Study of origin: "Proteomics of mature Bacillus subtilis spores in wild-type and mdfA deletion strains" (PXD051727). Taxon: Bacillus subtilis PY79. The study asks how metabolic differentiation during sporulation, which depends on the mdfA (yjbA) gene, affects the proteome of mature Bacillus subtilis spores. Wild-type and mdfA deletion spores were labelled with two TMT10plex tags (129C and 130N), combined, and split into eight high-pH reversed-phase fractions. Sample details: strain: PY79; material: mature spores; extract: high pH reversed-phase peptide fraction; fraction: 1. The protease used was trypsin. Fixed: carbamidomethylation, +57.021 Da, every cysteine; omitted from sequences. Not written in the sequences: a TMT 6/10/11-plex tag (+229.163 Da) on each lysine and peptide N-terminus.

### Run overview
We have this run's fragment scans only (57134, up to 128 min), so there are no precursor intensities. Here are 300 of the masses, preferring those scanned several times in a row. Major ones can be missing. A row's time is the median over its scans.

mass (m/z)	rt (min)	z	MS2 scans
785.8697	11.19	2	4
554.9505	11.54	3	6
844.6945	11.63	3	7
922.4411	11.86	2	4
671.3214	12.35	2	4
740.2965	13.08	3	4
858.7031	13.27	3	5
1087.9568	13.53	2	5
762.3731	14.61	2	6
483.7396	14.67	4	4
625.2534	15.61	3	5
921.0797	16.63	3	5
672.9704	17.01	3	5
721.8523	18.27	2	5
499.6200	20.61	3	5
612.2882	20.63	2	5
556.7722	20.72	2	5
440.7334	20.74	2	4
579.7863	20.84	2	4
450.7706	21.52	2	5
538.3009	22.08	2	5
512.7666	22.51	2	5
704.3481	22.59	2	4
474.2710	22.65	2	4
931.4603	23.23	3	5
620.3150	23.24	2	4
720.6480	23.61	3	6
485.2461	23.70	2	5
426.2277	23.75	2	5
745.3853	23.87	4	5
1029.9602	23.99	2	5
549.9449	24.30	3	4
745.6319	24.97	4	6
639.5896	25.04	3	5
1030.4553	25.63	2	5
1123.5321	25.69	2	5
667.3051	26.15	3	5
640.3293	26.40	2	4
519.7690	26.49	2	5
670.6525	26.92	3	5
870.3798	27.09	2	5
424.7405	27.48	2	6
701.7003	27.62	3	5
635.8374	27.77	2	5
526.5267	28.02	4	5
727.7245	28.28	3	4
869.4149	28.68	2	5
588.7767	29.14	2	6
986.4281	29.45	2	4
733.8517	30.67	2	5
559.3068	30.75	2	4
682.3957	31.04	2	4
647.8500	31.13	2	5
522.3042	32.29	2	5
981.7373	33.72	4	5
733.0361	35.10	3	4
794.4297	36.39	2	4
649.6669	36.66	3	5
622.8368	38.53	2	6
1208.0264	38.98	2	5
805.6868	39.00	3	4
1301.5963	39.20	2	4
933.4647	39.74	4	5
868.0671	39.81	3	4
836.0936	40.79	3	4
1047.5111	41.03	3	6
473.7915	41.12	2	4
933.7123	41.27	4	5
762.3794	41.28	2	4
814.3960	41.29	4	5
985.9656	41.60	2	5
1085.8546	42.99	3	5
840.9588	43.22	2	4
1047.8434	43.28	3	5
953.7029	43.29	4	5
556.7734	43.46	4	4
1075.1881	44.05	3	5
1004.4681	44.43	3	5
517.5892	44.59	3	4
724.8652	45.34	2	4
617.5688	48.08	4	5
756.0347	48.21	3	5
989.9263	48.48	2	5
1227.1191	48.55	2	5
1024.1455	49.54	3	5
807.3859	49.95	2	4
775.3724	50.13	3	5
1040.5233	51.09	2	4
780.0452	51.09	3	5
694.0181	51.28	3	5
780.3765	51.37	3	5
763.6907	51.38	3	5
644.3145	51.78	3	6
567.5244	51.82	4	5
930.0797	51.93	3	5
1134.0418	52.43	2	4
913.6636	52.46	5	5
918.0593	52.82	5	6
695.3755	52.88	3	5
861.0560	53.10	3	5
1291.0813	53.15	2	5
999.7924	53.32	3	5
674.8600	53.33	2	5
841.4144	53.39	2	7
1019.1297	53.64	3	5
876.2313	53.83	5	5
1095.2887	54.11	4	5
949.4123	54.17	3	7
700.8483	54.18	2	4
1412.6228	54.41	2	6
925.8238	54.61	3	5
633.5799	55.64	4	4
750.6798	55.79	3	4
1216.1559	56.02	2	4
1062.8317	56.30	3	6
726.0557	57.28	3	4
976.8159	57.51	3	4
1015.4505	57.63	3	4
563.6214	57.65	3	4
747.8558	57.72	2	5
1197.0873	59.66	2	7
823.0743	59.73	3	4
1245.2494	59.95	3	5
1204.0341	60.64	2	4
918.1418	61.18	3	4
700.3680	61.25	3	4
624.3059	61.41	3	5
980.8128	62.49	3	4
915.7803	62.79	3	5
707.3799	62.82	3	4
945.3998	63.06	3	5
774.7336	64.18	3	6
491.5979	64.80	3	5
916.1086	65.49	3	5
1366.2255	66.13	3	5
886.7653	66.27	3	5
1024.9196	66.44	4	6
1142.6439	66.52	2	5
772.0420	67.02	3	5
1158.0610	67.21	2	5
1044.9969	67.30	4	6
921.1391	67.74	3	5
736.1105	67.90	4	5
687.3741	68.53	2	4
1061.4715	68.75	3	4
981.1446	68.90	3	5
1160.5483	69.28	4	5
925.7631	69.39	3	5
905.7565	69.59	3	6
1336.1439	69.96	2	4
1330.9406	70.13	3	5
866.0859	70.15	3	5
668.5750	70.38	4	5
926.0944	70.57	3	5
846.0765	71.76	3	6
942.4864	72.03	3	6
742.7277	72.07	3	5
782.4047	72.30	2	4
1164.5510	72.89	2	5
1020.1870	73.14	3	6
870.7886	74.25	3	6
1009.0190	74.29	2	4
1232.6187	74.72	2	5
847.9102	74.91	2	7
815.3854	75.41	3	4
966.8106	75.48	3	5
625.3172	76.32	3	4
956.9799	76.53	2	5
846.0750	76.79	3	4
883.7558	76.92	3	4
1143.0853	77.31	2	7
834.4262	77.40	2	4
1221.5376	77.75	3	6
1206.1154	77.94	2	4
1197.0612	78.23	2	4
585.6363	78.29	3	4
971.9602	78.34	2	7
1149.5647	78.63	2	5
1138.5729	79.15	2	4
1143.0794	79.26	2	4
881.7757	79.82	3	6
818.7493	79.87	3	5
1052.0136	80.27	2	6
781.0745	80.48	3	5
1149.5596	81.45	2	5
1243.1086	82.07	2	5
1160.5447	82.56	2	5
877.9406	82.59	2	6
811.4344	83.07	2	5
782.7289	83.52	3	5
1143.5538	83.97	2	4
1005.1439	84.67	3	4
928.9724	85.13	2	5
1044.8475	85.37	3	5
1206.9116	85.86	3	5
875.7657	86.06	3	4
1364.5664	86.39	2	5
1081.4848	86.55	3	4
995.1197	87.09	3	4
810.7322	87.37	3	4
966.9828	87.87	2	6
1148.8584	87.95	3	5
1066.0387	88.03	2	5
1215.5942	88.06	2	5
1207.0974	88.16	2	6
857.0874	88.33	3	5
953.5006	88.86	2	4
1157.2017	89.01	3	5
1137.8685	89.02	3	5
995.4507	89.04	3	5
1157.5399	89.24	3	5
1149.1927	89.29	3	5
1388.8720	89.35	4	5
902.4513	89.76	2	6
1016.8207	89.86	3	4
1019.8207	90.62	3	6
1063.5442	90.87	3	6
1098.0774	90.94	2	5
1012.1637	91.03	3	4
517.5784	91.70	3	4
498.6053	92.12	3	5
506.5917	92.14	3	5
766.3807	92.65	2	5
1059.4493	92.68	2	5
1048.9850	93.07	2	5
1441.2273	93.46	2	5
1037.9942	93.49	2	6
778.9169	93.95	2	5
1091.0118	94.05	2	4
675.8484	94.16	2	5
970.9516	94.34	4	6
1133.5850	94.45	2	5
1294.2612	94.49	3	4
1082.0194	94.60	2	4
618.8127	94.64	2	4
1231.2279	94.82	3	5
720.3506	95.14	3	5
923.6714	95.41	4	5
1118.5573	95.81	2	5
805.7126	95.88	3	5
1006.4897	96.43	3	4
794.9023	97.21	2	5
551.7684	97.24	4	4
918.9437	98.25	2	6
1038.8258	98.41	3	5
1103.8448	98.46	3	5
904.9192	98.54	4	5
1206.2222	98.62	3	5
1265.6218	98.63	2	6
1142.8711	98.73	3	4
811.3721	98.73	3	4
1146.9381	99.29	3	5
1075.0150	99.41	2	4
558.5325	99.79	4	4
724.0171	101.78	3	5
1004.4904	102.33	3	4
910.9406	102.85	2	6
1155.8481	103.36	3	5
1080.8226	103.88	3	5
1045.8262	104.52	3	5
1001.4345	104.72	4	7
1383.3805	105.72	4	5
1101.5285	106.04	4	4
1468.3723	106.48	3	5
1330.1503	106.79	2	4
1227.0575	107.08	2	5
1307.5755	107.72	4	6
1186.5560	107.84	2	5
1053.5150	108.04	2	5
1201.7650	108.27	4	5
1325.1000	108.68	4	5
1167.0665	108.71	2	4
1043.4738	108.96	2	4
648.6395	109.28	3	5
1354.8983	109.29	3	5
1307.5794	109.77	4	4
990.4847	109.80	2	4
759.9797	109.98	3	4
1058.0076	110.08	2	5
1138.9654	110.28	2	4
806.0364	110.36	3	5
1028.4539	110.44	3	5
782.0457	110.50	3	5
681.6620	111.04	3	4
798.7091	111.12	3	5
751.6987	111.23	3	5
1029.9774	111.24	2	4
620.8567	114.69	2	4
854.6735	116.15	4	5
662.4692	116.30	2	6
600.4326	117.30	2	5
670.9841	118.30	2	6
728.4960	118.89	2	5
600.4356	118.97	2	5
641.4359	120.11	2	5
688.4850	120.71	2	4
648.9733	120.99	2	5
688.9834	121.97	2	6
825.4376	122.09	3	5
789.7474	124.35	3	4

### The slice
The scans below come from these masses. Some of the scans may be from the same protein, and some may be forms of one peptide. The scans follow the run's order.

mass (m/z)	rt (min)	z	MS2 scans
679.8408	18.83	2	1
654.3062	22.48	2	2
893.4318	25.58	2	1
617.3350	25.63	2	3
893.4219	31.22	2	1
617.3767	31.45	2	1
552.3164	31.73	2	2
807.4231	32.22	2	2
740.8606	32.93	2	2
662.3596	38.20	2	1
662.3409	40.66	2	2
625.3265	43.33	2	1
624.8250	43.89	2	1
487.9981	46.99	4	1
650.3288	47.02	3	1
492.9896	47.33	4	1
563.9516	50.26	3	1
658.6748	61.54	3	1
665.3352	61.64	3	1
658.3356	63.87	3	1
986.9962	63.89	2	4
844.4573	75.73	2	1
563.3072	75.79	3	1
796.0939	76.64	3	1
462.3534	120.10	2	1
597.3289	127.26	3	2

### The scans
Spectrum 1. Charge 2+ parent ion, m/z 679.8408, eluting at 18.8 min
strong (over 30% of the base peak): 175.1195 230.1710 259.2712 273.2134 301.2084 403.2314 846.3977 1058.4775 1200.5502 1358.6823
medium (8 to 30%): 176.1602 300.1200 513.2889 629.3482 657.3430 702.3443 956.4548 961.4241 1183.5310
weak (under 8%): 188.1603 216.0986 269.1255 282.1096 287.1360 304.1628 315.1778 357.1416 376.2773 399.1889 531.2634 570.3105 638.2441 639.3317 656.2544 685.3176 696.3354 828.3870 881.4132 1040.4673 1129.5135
Ion assignments:
m/z 175.1195: y1 +R
m/z 304.1628: y2 +E
m/z 403.2314: y3 +V
m/z 702.3443: y6 +PSD
m/z 846.3977: y8 +GS
m/z 961.4241: y9 +D
m/z 1058.4775: y10 +P
m/z 301.2084: b1 +A
m/z 513.2889: b3 +PD
m/z 570.3105: b4 +G
m/z 657.3430: b5 +S
m/z 956.4548: b8 +PSD
m/z 287.1360: y2-NH3
m/z 685.3176: y6-NH3
m/z 828.3870: y8-H2O
m/z 1040.4673: y10-H2O
m/z 639.3317: b5-H2O
m/z 273.2134: a1
m/z 629.3482: a5
m/z 1358.6823: p
m/z 282.1096: PSD-H2O internal
m/z 300.1200: PSD internal
m/z 357.1416: PDGS internal
m/z 399.1889: PSDV internal
m/z 230.1710: tag ion
Plausible peptides:
* APDGSPSDVER | 0.99

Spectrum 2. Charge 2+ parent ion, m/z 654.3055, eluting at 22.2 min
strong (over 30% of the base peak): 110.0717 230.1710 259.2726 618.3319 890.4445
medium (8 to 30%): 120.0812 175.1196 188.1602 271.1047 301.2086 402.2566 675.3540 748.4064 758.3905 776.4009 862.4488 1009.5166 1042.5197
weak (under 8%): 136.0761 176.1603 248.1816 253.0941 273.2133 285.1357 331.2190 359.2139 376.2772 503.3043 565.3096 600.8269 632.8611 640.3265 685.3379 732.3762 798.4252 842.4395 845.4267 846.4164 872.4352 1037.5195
Ion assignments:
m/z 271.1047: y2 +HD
m/z 301.2086: b1 +A
m/z 402.2566: b2 +T
m/z 503.3043: b3 +T
m/z 618.3319: b4 +D
m/z 675.3540: b5 +G
m/z 776.4009: b6 +T
m/z 890.4445: b7 +N
m/z 1037.5195: b8 +F
m/z 253.0941: y2-H2O
m/z 758.3905: b6-H2O
m/z 872.4352: b7-H2O
m/z 273.2133: a1
m/z 748.4064: a6
m/z 862.4488: a7
m/z 1009.5166: a8
m/z 285.1357: FH internal
m/z 110.0717: imm(H)
m/z 120.0812: imm(F)
m/z 230.1710: tag ion
Plausible peptides:
* ATTDGTNFHD | 0.99

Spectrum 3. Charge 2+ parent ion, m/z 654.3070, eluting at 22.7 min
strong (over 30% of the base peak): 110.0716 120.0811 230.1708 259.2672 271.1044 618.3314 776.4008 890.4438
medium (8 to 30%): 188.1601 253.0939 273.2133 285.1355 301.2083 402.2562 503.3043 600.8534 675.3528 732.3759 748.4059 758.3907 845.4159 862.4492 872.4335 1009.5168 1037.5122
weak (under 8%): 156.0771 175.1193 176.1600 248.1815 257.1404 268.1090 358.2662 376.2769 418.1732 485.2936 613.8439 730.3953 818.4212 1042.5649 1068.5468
Same precursor as scan 2. Recurring here: scan 2's b2, b3, b4, b5, b6, b7, b8 and y2.
Ion assignments:
m/z 271.1044: y2 +HD
m/z 418.1732: y3 +F
m/z 301.2083: b1 +A
m/z 402.2562: b2 +T
m/z 503.3043: b3 +T
m/z 618.3314: b4 +D
m/z 675.3528: b5 +G
m/z 776.4008: b6 +T
m/z 890.4438: b7 +N
m/z 1037.5122: b8 +F
m/z 253.0939: y2-H2O
m/z 485.2936: b3-H2O
m/z 758.3907: b6-H2O
m/z 872.4335: b7-H2O
m/z 273.2133: a1
m/z 748.4059: a6
m/z 862.4492: a7
m/z 1009.5168: a8
m/z 257.1404: FH-CO internal
m/z 285.1355: FH internal
m/z 110.0716: imm(H)
m/z 120.0811: imm(F)
m/z 230.1708: tag ion
Plausible peptides:
* ATTDGTNFHD | 0.99

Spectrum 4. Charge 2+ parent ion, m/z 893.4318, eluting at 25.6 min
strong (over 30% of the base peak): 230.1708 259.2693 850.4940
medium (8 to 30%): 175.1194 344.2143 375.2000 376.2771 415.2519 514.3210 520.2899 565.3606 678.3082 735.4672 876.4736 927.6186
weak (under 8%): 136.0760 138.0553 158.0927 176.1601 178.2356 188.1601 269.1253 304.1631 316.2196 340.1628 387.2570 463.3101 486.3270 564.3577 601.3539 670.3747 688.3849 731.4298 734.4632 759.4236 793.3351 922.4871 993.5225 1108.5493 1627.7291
Ion assignments:
m/z 175.1194: y1 +R
m/z 304.1631: y2 +E
m/z 375.2000: y3 +A
m/z 678.3082: y6 +STD
m/z 793.3351: y7 +N[Deamidated]
m/z 344.2143: b1 +N
m/z 415.2519: b2 +A
m/z 514.3210: b3 +V
m/z 601.3539: b4 +S
m/z 688.3849: b5 +S
m/z 759.4236: b6 +A
m/z 922.4871: b7 +Y
m/z 993.5225: b8 +A
m/z 1108.5493: b9 +N[Deamidated]
m/z 158.0927: y1-NH3
m/z 670.3747: b5-H2O
m/z 316.2196: a1
m/z 387.2570: a2
m/z 486.3270: a3
m/z 731.4298: a6
m/z 136.0760: imm(Y)
m/z 230.1708: tag ion
Plausible peptides:
* NAVSSAYAN[Deamidated]STDAER | 0.90

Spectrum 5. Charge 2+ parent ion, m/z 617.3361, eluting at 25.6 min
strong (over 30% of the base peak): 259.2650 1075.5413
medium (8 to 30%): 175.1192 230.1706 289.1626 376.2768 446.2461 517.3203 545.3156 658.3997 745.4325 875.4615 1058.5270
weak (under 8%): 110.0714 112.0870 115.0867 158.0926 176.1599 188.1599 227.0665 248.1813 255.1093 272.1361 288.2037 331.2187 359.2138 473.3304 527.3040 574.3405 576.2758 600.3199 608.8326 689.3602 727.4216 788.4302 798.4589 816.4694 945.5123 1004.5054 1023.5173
Ion assignments:
m/z 175.1192: y1 +R
m/z 289.1626: y2 +N
m/z 576.2758: y5 +SAE
m/z 689.3602: y6 +I
m/z 788.4302: y7 +V
m/z 875.4615: y8 +S
m/z 359.2138: b1 +E
m/z 446.2461: b2 +S
m/z 545.3156: b3 +V
m/z 658.3997: b4 +I
m/z 745.4325: b5 +S
m/z 816.4694: b6 +A
m/z 945.5123: b7 +E
m/z 158.0926: y1-NH3
m/z 272.1361: y2-NH3
m/z 527.3040: b3-H2O
m/z 727.4216: b5-H2O
m/z 798.4589: b6-H2O
m/z 331.2187: a1
m/z 517.3203: a3
m/z 112.0870: imm(R-NH3)
m/z 230.1706: tag ion
Plausible peptides:
* ESVISAENR | 0.99

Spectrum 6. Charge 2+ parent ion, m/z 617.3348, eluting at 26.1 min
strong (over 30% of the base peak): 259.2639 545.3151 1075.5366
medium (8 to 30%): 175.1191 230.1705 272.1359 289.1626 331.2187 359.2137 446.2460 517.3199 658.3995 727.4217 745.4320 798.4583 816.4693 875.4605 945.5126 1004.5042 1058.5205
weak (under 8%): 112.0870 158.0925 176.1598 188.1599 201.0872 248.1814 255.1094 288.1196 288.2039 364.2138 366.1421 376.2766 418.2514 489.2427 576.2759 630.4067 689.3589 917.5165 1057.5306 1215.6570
Same precursor as scan 5. Shared peaks include scan 5's b5, b6, b7, y1, y2, y5, y6 and y8.
Ion assignments:
m/z 175.1191: y1 +R
m/z 289.1626: y2 +N
m/z 489.2427: y4 +AE
m/z 576.2759: y5 +S
m/z 689.3589: y6 +I
m/z 875.4605: y8 +SV
m/z 359.2137: b1 +E
m/z 446.2460: b2 +S
m/z 545.3151: b3 +V
m/z 658.3995: b4 +I
m/z 745.4320: b5 +S
m/z 816.4693: b6 +A
m/z 945.5126: b7 +E
m/z 158.0925: y1-NH3
m/z 272.1359: y2-NH3
m/z 727.4217: b5-H2O
m/z 798.4583: b6-H2O
m/z 331.2187: a1
m/z 418.2514: a2
m/z 517.3199: a3
m/z 630.4067: a4
m/z 917.5165: a7
m/z 201.0872: AE internal
m/z 288.1196: SAE internal
m/z 112.0870: imm(R-NH3)
m/z 230.1705: tag ion
Plausible peptides:
* ESVISAENR | 0.99

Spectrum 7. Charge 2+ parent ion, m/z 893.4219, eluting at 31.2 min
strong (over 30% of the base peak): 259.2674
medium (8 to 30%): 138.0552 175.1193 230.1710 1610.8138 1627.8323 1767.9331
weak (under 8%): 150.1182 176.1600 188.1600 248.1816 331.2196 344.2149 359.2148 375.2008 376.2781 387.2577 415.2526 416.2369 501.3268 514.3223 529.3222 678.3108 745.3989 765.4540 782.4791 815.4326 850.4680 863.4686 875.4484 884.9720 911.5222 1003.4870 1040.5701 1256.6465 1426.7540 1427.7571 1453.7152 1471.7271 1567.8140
Same precursor as scan 4, but 6 min later. Recurring here: scan 4's b1, b2, b3, y1, y3 and y6.
Ion assignments:
m/z 175.1193: y1 +R
m/z 375.2008: y3 +AE
m/z 678.3108: y6 +STD
m/z 344.2149: b1 +N
m/z 415.2526: b2 +A
m/z 514.3223: b3 +V
m/z 387.2577: a2
m/z 230.1710: tag ion
Plausible peptides:
* NAVSSAYAN[Deamidated]STDAER | 0.65

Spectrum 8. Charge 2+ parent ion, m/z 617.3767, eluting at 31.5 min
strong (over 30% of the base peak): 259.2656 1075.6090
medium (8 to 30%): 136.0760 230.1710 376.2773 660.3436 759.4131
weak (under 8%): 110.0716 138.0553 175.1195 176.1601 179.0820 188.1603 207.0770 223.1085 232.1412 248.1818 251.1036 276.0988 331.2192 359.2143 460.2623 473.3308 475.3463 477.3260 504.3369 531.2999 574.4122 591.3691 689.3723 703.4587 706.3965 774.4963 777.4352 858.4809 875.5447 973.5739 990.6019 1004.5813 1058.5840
Ion assignments:
m/z 376.2773: y1 +K
m/z 475.3463: y2 +V
m/z 574.4122: y3 +V
m/z 703.4587: y4 +E
m/z 774.4963: y5 +A
m/z 875.5447: y6 +T
m/z 359.2143: b1 +E
m/z 460.2623: b2 +T
m/z 531.2999: b3 +A
m/z 660.3436: b4 +E
m/z 759.4131: b5 +V
m/z 858.4809: b6 +V
m/z 331.2192: a1
m/z 230.1710: tag ion
Plausible peptides:
* ETAEVVK | 0.99

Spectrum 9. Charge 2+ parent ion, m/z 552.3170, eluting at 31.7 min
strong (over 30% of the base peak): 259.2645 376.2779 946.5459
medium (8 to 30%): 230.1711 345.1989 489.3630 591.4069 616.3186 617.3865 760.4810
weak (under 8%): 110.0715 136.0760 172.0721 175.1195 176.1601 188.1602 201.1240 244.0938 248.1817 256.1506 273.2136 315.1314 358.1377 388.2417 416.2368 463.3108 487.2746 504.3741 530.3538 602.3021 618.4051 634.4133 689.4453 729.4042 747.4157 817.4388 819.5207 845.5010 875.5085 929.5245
Ion assignments:
m/z 175.1195: y1 +R
m/z 345.1989: b1 +D
m/z 602.3021: b3 +QE
m/z 929.5245: b6 +ITI
m/z 230.1711: tag ion
Plausible peptides:
* DQEITIR | 0.90

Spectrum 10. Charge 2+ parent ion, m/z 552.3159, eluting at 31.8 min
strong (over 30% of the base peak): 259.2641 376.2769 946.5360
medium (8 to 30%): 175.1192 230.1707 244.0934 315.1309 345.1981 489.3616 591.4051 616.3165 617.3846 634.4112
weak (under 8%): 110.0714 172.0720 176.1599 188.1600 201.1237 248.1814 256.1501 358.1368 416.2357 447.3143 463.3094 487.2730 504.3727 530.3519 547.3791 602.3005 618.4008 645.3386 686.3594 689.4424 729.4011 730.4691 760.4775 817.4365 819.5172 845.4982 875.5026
The same precursor as scan 9 and at about the same time. Shared peaks include scan 9's b1, b3 and y1.
Ion assignments:
m/z 175.1192: y1 +R
m/z 345.1981: b1 +D
m/z 602.3005: b3 +QE
m/z 230.1707: tag ion
Plausible peptides:
* DQEITIR | 0.90

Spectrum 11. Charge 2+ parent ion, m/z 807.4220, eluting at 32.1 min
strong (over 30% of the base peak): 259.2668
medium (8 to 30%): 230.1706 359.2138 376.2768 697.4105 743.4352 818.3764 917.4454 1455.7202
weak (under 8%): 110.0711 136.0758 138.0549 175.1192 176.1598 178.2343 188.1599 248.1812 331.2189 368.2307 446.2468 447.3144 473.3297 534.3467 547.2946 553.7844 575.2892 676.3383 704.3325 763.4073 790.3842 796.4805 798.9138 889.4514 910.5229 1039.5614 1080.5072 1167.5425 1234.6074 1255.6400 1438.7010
Ion assignments:
m/z 376.2768: y1 +K
m/z 447.3144: y2 +A
m/z 534.3467: y3 +S
m/z 697.4105: y4 +Y
m/z 796.4805: y5 +V
m/z 910.5229: y6 +N
m/z 1039.5614: y7 +E
m/z 1255.6400: y9 +SE
m/z 359.2138: b1 +E
m/z 446.2468: b2 +S
m/z 575.2892: b3 +E
m/z 704.3325: b4 +E
m/z 818.3764: b5 +N
m/z 917.4454: b6 +V
m/z 1080.5072: b7 +Y
m/z 1167.5425: b8 +S
m/z 331.2189: a1
m/z 547.2946: a3
m/z 676.3383: a4
m/z 790.3842: a5
m/z 889.4514: a6
m/z 798.9138: p-NH3^2+
m/z 136.0758: imm(Y)
m/z 230.1706: tag ion
Plausible peptides:
* ESEENVYSAK | 0.99

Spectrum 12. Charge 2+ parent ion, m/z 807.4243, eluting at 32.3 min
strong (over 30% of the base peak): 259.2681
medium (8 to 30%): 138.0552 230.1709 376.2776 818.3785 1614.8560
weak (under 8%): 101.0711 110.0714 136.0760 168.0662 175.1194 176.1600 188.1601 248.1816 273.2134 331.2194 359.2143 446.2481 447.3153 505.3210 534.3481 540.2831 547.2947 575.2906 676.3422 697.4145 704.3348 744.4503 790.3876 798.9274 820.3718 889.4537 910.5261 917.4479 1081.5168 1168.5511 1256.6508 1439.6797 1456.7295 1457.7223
The same precursor as scan 11 and at about the same time. The peaks in common include that scan's b4, b5, b6, y1, y2, y3, y4 and y6.
Ion assignments:
m/z 376.2776: y1 +K
m/z 447.3153: y2 +A
m/z 534.3481: y3 +S
m/z 697.4145: y4 +Y
m/z 910.5261: y6 +NV
m/z 359.2143: b1 +E
m/z 446.2481: b2 +S
m/z 575.2906: b3 +E
m/z 704.3348: b4 +E
m/z 818.3785: b5 +N
m/z 917.4479: b6 +V
m/z 331.2194: a1
m/z 547.2947: a3
m/z 676.3422: a4
m/z 790.3876: a5
m/z 889.4537: a6
m/z 136.0760: imm(Y)
m/z 230.1709: tag ion
Plausible peptides:
* ESEENVYSAK | 0.99

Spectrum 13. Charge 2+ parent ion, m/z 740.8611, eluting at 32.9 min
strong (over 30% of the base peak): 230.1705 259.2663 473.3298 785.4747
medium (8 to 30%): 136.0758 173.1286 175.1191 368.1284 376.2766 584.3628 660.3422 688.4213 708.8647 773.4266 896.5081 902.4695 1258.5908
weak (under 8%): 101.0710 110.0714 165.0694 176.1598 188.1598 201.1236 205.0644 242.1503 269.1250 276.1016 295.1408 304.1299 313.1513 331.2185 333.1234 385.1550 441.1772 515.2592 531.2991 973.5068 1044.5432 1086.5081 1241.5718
Ion assignments:
m/z 175.1191: y1 +R
m/z 331.2185: b1 +T
m/z 531.2991: b3 +AE
m/z 660.3422: b4 +E
m/z 773.4266: b5 +L
m/z 902.4695: b6 +E
m/z 973.5068: b7 +A
m/z 1044.5432: b8 +A
m/z 515.2592: y5-CH4SO
m/z 1086.5081: y10-CH4SO
m/z 708.8647: p-CH4SO^2+
m/z 230.1705: tag ion
Plausible peptides:
* TAEELEAAM[Oxidation]DR | 0.90

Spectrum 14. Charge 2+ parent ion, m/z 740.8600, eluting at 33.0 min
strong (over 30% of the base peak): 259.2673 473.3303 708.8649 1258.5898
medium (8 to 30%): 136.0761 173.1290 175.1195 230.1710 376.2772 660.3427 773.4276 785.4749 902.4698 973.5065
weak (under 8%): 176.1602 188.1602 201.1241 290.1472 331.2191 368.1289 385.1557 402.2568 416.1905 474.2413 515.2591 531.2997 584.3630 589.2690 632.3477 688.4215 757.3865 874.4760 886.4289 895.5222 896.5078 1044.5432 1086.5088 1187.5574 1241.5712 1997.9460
The same precursor as scan 13 and at about the same time. The peaks in common include that scan's b1, b3, b4, b5, b6, b7, b8 and y1.
Ion assignments:
m/z 175.1195: y1 +R
m/z 290.1472: y2 +D
m/z 331.2191: b1 +T
m/z 402.2568: b2 +A
m/z 531.2997: b3 +E
m/z 660.3427: b4 +E
m/z 773.4276: b5 +L
m/z 902.4698: b6 +E
m/z 973.5065: b7 +A
m/z 1044.5432: b8 +A
m/z 515.2591: y5-CH4SO
m/z 757.3865: y7-CH4SO
m/z 886.4289: y8-CH4SO
m/z 1086.5088: y10-CH4SO
m/z 632.3477: a4
m/z 874.4760: a6
m/z 708.8649: p-CH4SO^2+
m/z 230.1710: tag ion
Plausible peptides:
* TAEELEAAM[Oxidation]DR | 0.99

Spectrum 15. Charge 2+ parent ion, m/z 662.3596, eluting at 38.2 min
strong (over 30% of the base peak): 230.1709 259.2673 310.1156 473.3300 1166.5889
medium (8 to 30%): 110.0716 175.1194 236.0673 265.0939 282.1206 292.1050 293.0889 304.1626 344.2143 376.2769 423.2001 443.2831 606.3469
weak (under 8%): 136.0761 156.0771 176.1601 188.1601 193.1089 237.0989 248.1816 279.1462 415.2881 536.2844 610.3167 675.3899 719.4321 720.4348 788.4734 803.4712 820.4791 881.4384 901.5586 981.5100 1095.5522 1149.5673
Ion assignments:
m/z 175.1194: y1 +R
m/z 304.1626: y2 +E
m/z 881.4384: y7
m/z 344.2143: b1 +N
m/z 443.2831: b2 +V
m/z 606.3469: b3 +Y
m/z 719.4321: b4 +L
m/z 820.4791: b5 +T
m/z 415.2881: a2
m/z 136.0761: imm(Y)
m/z 230.1709: tag ion
Plausible peptides:
* NVYLTAEER | 0.90

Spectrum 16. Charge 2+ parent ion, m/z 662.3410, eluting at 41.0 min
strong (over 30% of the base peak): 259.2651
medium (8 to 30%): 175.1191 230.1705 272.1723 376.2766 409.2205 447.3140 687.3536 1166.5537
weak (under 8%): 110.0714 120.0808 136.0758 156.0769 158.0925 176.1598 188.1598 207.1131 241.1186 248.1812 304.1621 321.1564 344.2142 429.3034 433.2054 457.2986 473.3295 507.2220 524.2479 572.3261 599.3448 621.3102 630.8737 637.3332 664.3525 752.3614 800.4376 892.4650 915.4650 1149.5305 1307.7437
Ion assignments:
m/z 175.1191: y1 +R
m/z 409.2205: y3 +AY
m/z 524.2479: y4 +N[Deamidated]
m/z 637.3332: y5 +L
m/z 752.3614: y6 +D
m/z 344.2142: b2 +GG
m/z 457.2986: b3 +I
m/z 572.3261: b4 +D
m/z 687.3536: b5 +D
m/z 800.4376: b6 +L
m/z 915.4650: b7 +N[Deamidated]
m/z 158.0925: y1-NH3
m/z 321.1564: y2-NH3
m/z 507.2220: y4-NH3
m/z 429.3034: a3
m/z 136.0758: imm(Y)
m/z 230.1705: tag ion
Plausible peptides:
* GGIDDLN[Deamidated]AYR | 0.99

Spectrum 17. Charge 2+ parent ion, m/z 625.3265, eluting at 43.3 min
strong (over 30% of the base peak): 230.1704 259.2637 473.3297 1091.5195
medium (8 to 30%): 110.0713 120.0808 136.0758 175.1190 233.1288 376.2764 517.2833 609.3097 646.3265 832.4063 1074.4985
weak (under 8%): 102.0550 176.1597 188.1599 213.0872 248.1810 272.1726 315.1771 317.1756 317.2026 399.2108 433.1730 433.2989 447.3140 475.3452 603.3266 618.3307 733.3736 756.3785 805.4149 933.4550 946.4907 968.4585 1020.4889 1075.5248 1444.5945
Ion assignments:
m/z 175.1190: y1 +R
m/z 603.3266: y4 +WIE
m/z 317.2026: b1 +S
m/z 517.2833: b3 +AE
m/z 646.3265: b4 +E
m/z 832.4063: b5 +W
m/z 618.3307: a4
m/z 102.0550: imm(E)
m/z 230.1704: tag ion
Plausible peptides:
* SAEEWIER isolated at M+1 | 0.98

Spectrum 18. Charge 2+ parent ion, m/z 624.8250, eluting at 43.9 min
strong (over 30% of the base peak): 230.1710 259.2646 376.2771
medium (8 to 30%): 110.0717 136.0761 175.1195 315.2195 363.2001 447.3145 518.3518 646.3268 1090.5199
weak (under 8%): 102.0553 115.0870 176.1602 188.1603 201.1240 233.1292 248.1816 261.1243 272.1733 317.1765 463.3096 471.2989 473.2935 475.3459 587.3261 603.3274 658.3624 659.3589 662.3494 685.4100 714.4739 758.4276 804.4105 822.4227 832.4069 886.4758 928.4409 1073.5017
Ion assignments:
m/z 175.1195: y1 +R
m/z 603.3274: y4 +WIE
m/z 646.3268: b4
m/z 832.4069: b5 +W
m/z 804.4105: a5
m/z 102.0553: imm(E)
m/z 230.1710: tag ion
Plausible peptides:
* SAEEWIER | 0.90

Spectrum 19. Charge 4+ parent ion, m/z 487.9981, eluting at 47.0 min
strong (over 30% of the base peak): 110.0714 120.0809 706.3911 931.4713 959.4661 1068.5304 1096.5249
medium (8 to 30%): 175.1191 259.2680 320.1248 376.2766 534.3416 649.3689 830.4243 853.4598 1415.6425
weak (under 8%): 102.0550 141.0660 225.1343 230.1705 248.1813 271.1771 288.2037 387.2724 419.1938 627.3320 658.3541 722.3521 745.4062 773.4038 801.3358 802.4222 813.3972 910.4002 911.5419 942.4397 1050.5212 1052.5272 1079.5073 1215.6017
Ion assignments:
m/z 175.1191: y1 +R
m/z 288.2037: y2 +I
m/z 387.2724: y3 +V
m/z 534.3416: y4 +F
m/z 649.3689: y5 +D
m/z 706.3911: y6 +G
m/z 853.4598: y7 +F
m/z 773.4038: b4
m/z 830.4243: b5 +G
m/z 959.4661: b6 +E
m/z 1096.5249: b7 +H
m/z 1415.6425: b10 +FGD
m/z 271.1771: y2-NH3
m/z 627.3320: b3-NH3
m/z 813.3972: b5-NH3
m/z 942.4397: b6-NH3
m/z 1079.5073: b7-NH3
m/z 745.4062: a4
m/z 931.4713: a6
m/z 1068.5304: a7
m/z 320.1248: FGD internal
m/z 419.1938: GDFV internal
m/z 102.0550: imm(E)
m/z 110.0714: imm(H)
m/z 120.0809: imm(F)
m/z 230.1705: tag ion
Plausible peptides:
* EREEGEHFGDFVIR | 0.99

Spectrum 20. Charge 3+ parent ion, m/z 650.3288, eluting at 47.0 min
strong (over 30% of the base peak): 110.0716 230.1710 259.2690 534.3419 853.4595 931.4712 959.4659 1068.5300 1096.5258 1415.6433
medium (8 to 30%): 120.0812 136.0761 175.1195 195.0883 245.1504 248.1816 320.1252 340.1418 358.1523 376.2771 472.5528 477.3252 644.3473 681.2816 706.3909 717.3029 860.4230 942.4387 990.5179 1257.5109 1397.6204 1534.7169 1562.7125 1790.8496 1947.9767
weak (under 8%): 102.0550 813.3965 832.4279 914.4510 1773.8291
Same neutral mass as scan 19, in a different charge state and at about the same time. The peaks in common include scan 19's b6, b7, b10, y1, y4, y6 and y7.
Ion assignments:
m/z 175.1195: y1 +R
m/z 534.3419: y4 +FVI
m/z 706.3909: y6 +GD
m/z 853.4595: y7 +F
m/z 990.5179: y8 +H
m/z 959.4659: b6
m/z 1096.5258: b7 +H
m/z 1415.6433: b10 +FGD
m/z 1562.7125: b11 +F
m/z 813.3965: b5-NH3
m/z 942.4387: b6-NH3
m/z 1397.6204: b10-H2O
m/z 931.4712: a6
m/z 1068.5300: a7
m/z 1534.7169: a11
m/z 320.1252: FGD internal
m/z 102.0550: imm(E)
m/z 110.0716: imm(H)
m/z 120.0812: imm(F)
m/z 230.1710: tag ion
Plausible peptides:
* EREEGEHFGDFVIR | 0.99

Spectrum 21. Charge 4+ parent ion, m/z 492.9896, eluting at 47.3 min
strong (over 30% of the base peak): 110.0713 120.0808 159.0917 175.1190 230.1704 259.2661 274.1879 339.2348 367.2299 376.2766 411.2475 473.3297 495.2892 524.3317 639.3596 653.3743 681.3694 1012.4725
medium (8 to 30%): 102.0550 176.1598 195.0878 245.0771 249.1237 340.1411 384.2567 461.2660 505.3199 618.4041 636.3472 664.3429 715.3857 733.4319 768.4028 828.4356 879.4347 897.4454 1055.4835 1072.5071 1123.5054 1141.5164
Ion assignments:
m/z 175.1190: y1 +R
m/z 274.1879: y2 +V
m/z 411.2475: y3 +H
m/z 524.3317: y4 +I
m/z 639.3596: y5 +D
m/z 768.4028: y6 +E
m/z 897.4454: y7 +E
m/z 1012.4725: y8 +D
m/z 1141.5164: y9 +E
m/z 367.2299: b1 +H
m/z 495.2892: b2 +Q
m/z 681.3694: b3 +W
m/z 828.4356: b4 +F
m/z 1072.5071: b6 +ED
m/z 879.4347: y7-H2O
m/z 1123.5054: y9-H2O
m/z 664.3429: b3-NH3
m/z 1055.4835: b6-NH3
m/z 339.2348: a1
m/z 653.3743: a3
m/z 245.0771: ED internal
m/z 102.0550: imm(E)
m/z 110.0713: imm(H)
m/z 120.0808: imm(F)
m/z 159.0917: imm(W)
m/z 230.1704: tag ion
Plausible peptides:
* HQWFEDEEDIHVR | 0.99

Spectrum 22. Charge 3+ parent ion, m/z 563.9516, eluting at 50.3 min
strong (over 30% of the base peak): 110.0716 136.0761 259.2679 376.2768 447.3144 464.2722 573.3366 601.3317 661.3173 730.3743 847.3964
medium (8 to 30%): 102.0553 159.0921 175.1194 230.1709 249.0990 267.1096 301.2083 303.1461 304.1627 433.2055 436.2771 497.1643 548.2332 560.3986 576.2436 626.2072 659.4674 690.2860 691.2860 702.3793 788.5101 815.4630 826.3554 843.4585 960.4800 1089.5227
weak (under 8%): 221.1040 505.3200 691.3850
Ion assignments:
m/z 175.1194: y1 +R
m/z 304.1627: y2 +E
m/z 433.2055: y3 +E
m/z 548.2332: y4 +D
m/z 661.3173: y5 +L
m/z 847.3964: y6 +W
m/z 960.4800: y7 +I
m/z 1089.5227: y8 +E
m/z 301.2083: b1 +A
m/z 464.2722: b2 +Y
m/z 601.3317: b3 +H
m/z 730.3743: b4 +E
m/z 843.4585: b5 +I
m/z 436.2771: a2
m/z 573.3366: a3
m/z 702.3793: a4
m/z 815.4630: a5
m/z 249.0990: HE-H2O internal
m/z 267.1096: HE internal
m/z 102.0553: imm(E)
m/z 110.0716: imm(H)
m/z 136.0761: imm(Y)
m/z 159.0921: imm(W)
m/z 230.1709: tag ion
Plausible peptides:
* AYHEIWLDEER | 0.99

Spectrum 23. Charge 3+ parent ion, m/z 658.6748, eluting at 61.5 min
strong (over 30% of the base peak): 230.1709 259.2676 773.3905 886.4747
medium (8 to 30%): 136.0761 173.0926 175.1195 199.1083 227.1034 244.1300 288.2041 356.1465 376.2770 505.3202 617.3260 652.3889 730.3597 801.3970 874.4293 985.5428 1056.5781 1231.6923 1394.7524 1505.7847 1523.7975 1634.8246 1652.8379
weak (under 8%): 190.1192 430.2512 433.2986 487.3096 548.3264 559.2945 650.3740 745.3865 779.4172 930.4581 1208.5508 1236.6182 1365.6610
Ion assignments:
m/z 376.2770: y1 +K
m/z 505.3202: y2 +E
m/z 652.3889: y3 +F
m/z 430.2512: b2 +AE
m/z 559.2945: b3 +E
m/z 730.3597: b5 +GN
m/z 801.3970: b6 +A
m/z 487.3096: y2-H2O
m/z 136.0761: imm(Y)
m/z 230.1709: tag ion
Plausible peptides:
* AEEGNAQYDLFEK isolated at M+2 | 0.98

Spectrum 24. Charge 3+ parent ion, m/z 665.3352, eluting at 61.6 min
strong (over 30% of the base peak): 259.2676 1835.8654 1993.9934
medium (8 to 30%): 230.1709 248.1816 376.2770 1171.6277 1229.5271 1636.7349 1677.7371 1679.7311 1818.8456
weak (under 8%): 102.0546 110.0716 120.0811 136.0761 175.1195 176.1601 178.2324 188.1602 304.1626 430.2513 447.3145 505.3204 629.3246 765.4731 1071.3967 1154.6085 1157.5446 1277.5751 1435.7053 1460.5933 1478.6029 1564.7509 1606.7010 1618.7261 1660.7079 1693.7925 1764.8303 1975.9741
Ion assignments:
m/z 376.2770: y1 +K
m/z 505.3204: y2 +E
m/z 765.4731: y4 +LF
m/z 1435.7053: y10
m/z 1564.7509: y11 +E
m/z 1693.7925: y12 +E
m/z 430.2513: b2 +AE
m/z 1229.5271: b9
m/z 1618.7261: b12 +LFE
m/z 1993.9934: p
m/z 102.0546: imm(E)
m/z 120.0811: imm(F)
m/z 136.0761: imm(Y)
m/z 230.1709: tag ion
Plausible peptides:
* AEEGNAQYDLFEK and a sodium ion in place of a proton (+21.982 Da), position not fixed by the fragments | 0.90

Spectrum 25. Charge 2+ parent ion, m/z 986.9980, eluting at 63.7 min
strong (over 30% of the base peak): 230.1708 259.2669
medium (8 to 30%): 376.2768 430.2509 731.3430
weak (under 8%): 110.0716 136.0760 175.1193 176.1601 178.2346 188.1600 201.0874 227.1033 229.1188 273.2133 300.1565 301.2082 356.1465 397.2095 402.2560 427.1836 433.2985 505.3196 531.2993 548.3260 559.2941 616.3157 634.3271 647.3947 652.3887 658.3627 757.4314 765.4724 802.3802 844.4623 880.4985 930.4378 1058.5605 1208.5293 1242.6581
Compared with scan 24, the neutral mass is about 21.00 Da lighter. The peaks in common include that scan's b2, y1, y2 and y4. Shifted by that mass: scan 24's b9 to 1208.5293.
Ion assignments:
m/z 376.2768: y1 +K
m/z 505.3196: y2 +E
m/z 652.3887: y3 +F
m/z 765.4724: y4 +L
m/z 880.4985: y5 +D
m/z 1242.6581: y8 +AQY
m/z 301.2082: b1 +A
m/z 430.2509: b2 +E
m/z 559.2941: b3 +E
m/z 616.3157: b4 +G
m/z 731.3430: b5 +N[Deamidated]
m/z 802.3802: b6 +A
m/z 930.4378: b7 +Q
m/z 1208.5293: b9 +YD
m/z 273.2133: a1
m/z 402.2560: a2
m/z 531.2993: a3
m/z 136.0760: imm(Y)
m/z 230.1708: tag ion
Plausible peptides:
* AEEGN[Deamidated]AQYDLFEK | 0.99

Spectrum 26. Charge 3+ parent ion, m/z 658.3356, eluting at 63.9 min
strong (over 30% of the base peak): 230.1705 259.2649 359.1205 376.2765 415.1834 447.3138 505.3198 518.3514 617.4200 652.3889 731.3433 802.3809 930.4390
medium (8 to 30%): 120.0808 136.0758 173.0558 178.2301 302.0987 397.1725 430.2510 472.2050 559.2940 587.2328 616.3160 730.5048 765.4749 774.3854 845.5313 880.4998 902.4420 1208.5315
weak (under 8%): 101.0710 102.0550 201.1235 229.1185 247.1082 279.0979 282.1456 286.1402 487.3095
The same neutral mass as scan 25, at another charge and at about the same time. Shared peaks include that scan's b6, b7, b9, y1, y2, y3, y4 and y5.
Ion assignments:
m/z 376.2765: y1 +K
m/z 505.3198: y2 +E
m/z 652.3889: y3 +F
m/z 765.4749: y4 +L
m/z 880.4998: y5 +D
m/z 430.2510: b2 +AE
m/z 559.2940: b3 +E
m/z 616.3160: b4 +G
m/z 731.3433: b5 +N[Deamidated]
m/z 802.3809: b6 +A
m/z 930.4390: b7 +Q
m/z 1208.5315: b9 +YD
m/z 487.3095: y2-H2O
m/z 774.3854: a6
m/z 902.4420: a7
m/z 173.0558: GN[Deamidated] internal
m/z 201.1235: DL-CO internal
m/z 229.1185: DL internal
m/z 279.0979: YD internal
m/z 302.0987: EGN[Deamidated] internal
m/z 101.0710: imm(Q)
m/z 102.0550: imm(E)
m/z 120.0808: imm(F)
m/z 136.0758: imm(Y)
m/z 230.1705: tag ion
Plausible peptides:
* AEEGN[Deamidated]AQYDLFEK | 0.99

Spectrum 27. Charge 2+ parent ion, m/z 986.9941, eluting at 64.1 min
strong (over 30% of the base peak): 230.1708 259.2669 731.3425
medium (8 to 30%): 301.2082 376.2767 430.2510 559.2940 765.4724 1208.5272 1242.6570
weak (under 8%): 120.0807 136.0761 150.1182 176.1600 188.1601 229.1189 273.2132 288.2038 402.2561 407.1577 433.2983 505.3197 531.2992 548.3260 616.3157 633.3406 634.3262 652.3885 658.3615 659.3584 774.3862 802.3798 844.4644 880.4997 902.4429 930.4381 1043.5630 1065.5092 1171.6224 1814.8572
The same precursor as scan 25 and at about the same time. The peaks in common include scan 25's b7, b9, y1, y2, y3, y4, y5 and y8.
Ion assignments:
m/z 376.2767: y1 +K
m/z 505.3197: y2 +E
m/z 652.3885: y3 +F
m/z 765.4724: y4 +L
m/z 880.4997: y5 +D
m/z 1043.5630: y6 +Y
m/z 1171.6224: y7 +Q
m/z 1242.6570: y8 +A
m/z 301.2082: b1 +A
m/z 430.2510: b2 +E
m/z 559.2940: b3 +E
m/z 616.3157: b4 +G
m/z 731.3425: b5 +N[Deamidated]
m/z 802.3798: b6 +A
m/z 930.4381: b7 +Q
m/z 1208.5272: b9 +YD
m/z 273.2132: a1
m/z 402.2561: a2
m/z 531.2992: a3
m/z 774.3862: a6
m/z 902.4429: a7
m/z 229.1189: DL internal
m/z 407.1577: QYD internal
m/z 120.0807: imm(F)
m/z 136.0761: imm(Y)
m/z 230.1708: tag ion
Plausible peptides:
* AEEGN[Deamidated]AQYDLFEK | 0.99

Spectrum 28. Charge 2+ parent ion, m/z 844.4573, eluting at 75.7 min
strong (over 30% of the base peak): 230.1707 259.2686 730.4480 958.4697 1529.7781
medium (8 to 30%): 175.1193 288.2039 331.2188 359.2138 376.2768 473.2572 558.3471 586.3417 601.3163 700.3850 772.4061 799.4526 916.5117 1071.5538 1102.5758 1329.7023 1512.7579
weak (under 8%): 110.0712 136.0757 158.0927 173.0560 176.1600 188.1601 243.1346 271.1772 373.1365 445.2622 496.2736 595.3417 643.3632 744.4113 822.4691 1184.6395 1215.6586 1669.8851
Ion assignments:
m/z 175.1193: y1 +R
m/z 288.2039: y2 +L
m/z 730.4480: y6
m/z 916.5117: y8 +AD
m/z 1102.5758: y10 +GE
m/z 1215.6586: y11 +I
m/z 1329.7023: y12 +N
m/z 359.2138: b1 +E
m/z 473.2572: b2 +N
m/z 586.3417: b3 +I
m/z 643.3632: b4 +G
m/z 772.4061: b5 +E
m/z 958.4697: b7 +AD
m/z 1071.5538: b8 +I
m/z 1184.6395: b9 +L
m/z 158.0927: y1-NH3
m/z 271.1772: y2-NH3
m/z 331.2188: a1
m/z 445.2622: a2
m/z 558.3471: a3
m/z 744.4113: a5
m/z 243.1346: EL internal
m/z 373.1365: GEAD internal
m/z 230.1707: tag ion
Plausible peptides:
* ENIGEADILSELR | 0.99

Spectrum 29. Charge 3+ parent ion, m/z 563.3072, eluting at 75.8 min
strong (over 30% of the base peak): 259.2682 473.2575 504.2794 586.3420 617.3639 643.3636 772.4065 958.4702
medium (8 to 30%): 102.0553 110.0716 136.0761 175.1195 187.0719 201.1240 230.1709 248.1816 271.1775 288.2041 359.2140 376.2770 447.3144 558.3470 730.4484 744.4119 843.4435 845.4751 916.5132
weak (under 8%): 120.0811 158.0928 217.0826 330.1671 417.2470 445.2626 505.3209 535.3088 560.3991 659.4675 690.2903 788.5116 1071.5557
Same neutral mass as scan 28, in a different charge state and at about the same time. Recurring here: that scan's b4, b5, b7, b8, y1, y2, y6 and y8.
Ion assignments:
m/z 175.1195: y1 +R
m/z 288.2041: y2 +L
m/z 417.2470: y3 +E
m/z 504.2794: y4 +S
m/z 617.3639: y5 +L
m/z 730.4484: y6 +I
m/z 845.4751: y7 +D
m/z 916.5132: y8 +A
m/z 359.2140: b1 +E
m/z 473.2575: b2 +N
m/z 586.3420: b3 +I
m/z 643.3636: b4 +G
m/z 772.4065: b5 +E
m/z 843.4435: b6 +A
m/z 958.4702: b7 +D
m/z 1071.5557: b8 +I
m/z 158.0928: y1-NH3
m/z 271.1775: y2-NH3
m/z 445.2626: a2
m/z 558.3470: a3
m/z 744.4119: a5
m/z 187.0719: GE internal
m/z 201.1240: LS internal
m/z 217.0826: SE internal
m/z 330.1671: LSE internal
m/z 102.0553: imm(E)
m/z 230.1709: tag ion
Plausible peptides:
* ENIGEADILSELR | 0.99

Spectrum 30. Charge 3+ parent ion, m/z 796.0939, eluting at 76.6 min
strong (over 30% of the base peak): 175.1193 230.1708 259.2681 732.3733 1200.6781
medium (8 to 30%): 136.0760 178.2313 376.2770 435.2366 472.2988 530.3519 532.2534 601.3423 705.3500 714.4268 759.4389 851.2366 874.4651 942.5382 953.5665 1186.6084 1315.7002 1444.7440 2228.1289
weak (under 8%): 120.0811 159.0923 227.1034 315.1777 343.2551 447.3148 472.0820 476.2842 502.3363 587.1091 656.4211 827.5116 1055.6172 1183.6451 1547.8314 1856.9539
Ion assignments:
m/z 175.1193: y1 +R
m/z 502.3363: y4 +ITI
m/z 759.4389: y6 +QE
m/z 874.4651: y7 +D
m/z 1200.6781: y10 +GLR
m/z 1315.7002: y11 +N[Deamidated]
m/z 1444.7440: y12 +E
m/z 343.2551: b1 +I
m/z 472.2988: b2 +E
m/z 601.3423: b3 +E
m/z 714.4268: b4 +I
m/z 827.5116: b5 +I
m/z 942.5382: b6 +D
m/z 1186.6084: b8 +EN[Deamidated]
m/z 1183.6451: y10-NH3
m/z 230.1708: tag ion
Plausible peptides:
* IEEIIDEN[Deamidated]GLRDQEITIR | 0.99

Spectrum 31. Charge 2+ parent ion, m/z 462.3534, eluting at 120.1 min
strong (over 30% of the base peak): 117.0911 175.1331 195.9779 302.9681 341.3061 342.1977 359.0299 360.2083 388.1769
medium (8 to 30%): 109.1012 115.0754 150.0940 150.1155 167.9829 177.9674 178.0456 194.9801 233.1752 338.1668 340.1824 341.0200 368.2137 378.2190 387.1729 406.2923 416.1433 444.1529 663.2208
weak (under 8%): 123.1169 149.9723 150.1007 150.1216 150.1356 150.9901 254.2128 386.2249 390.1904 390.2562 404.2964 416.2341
Ion assignments: no assignments
Plausible peptides: unknown

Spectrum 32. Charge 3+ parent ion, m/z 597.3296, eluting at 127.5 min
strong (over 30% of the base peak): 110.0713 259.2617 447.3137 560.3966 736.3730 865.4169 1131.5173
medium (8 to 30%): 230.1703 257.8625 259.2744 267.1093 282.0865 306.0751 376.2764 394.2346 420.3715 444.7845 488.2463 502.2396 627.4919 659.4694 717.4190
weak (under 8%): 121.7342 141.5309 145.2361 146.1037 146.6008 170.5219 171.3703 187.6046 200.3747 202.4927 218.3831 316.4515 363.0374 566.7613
Ion assignments: no assignments
Plausible peptides: unknown

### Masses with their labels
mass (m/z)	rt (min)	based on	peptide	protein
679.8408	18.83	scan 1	APDGSPSDVER	cysI
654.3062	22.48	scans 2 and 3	ATTDGTNFHD	cysI
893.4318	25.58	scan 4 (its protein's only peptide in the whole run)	NAVSSAYAN[Deamidated]STDAER	yizC (rests on one peptide)
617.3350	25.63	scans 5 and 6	ESVISAENR	ywtE
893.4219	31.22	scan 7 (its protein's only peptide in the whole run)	NAVSSAYAN[Deamidated]STDAER (uncertain)	yizC, if the peptide is right (rests on one peptide)
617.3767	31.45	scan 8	ETAEVVK	yfmR
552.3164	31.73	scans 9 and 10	DQEITIR	cysI
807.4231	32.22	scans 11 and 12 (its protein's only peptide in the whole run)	ESEENVYSAK	yuxH (rests on one peptide)
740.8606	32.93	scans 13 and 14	TAEELEAAM[Oxidation]DR	yfmR
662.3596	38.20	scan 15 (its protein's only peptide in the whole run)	NVYLTAEER	panC (rests on one peptide)
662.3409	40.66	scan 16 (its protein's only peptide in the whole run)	GGIDDLN[Deamidated]AYR	yabG (rests on one peptide)
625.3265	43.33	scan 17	SAEEWIER isolated at M+1	ytlQ
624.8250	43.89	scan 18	SAEEWIER	ytlQ
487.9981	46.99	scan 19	EREEGEHFGDFVIR	cysI
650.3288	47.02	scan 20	EREEGEHFGDFVIR	cysI
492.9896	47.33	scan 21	HQWFEDEEDIHVR	ytlQ
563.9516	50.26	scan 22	AYHEIWLDEER	cysI
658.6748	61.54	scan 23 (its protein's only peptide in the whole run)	AEEGNAQYDLFEK isolated at M+2	ycnE (rests on one peptide)
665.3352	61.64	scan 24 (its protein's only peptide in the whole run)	AEEGNAQYDLFEK and a sodium ion in place of a proton (+21.982 Da), position not fixed by the fragments	ycnE (rests on one peptide)
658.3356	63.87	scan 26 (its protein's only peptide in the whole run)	AEEGN[Deamidated]AQYDLFEK	ycnE (rests on one peptide)
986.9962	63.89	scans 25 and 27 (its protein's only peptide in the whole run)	AEEGN[Deamidated]AQYDLFEK	ycnE (rests on one peptide)
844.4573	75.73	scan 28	ENIGEADILSELR	cysI
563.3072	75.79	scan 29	ENIGEADILSELR	cysI
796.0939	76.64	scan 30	IEEIIDEN[Deamidated]GLRDQEITIR	cysI
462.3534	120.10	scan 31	unknown	-
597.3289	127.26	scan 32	unknown	-

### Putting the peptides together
- Scans 1, 2, 3, 9, 10, 19, 20, 22, 28, 29 and 30: 7 peptides of Sulfite reductase [NADPH] hemoprotein beta-component (cysI, O32213). These scans cover residues 8-18, 184-194, 460-477, 522-534, 543-556 and 562-571 of its 571 residues.
- Scans 8, 13 and 14: 2 peptides of Uncharacterized ABC transporter ATP-binding protein YfmR (yfmR, O06476). These scans cover residues 405-411 and 606-616 of its 629 residues.
- Scans 17, 18 and 21: 2 peptides of Uncharacterized protein YtlQ (ytlQ, O34471). These scans cover residues 81-93 and 262-269 of its 304 residues.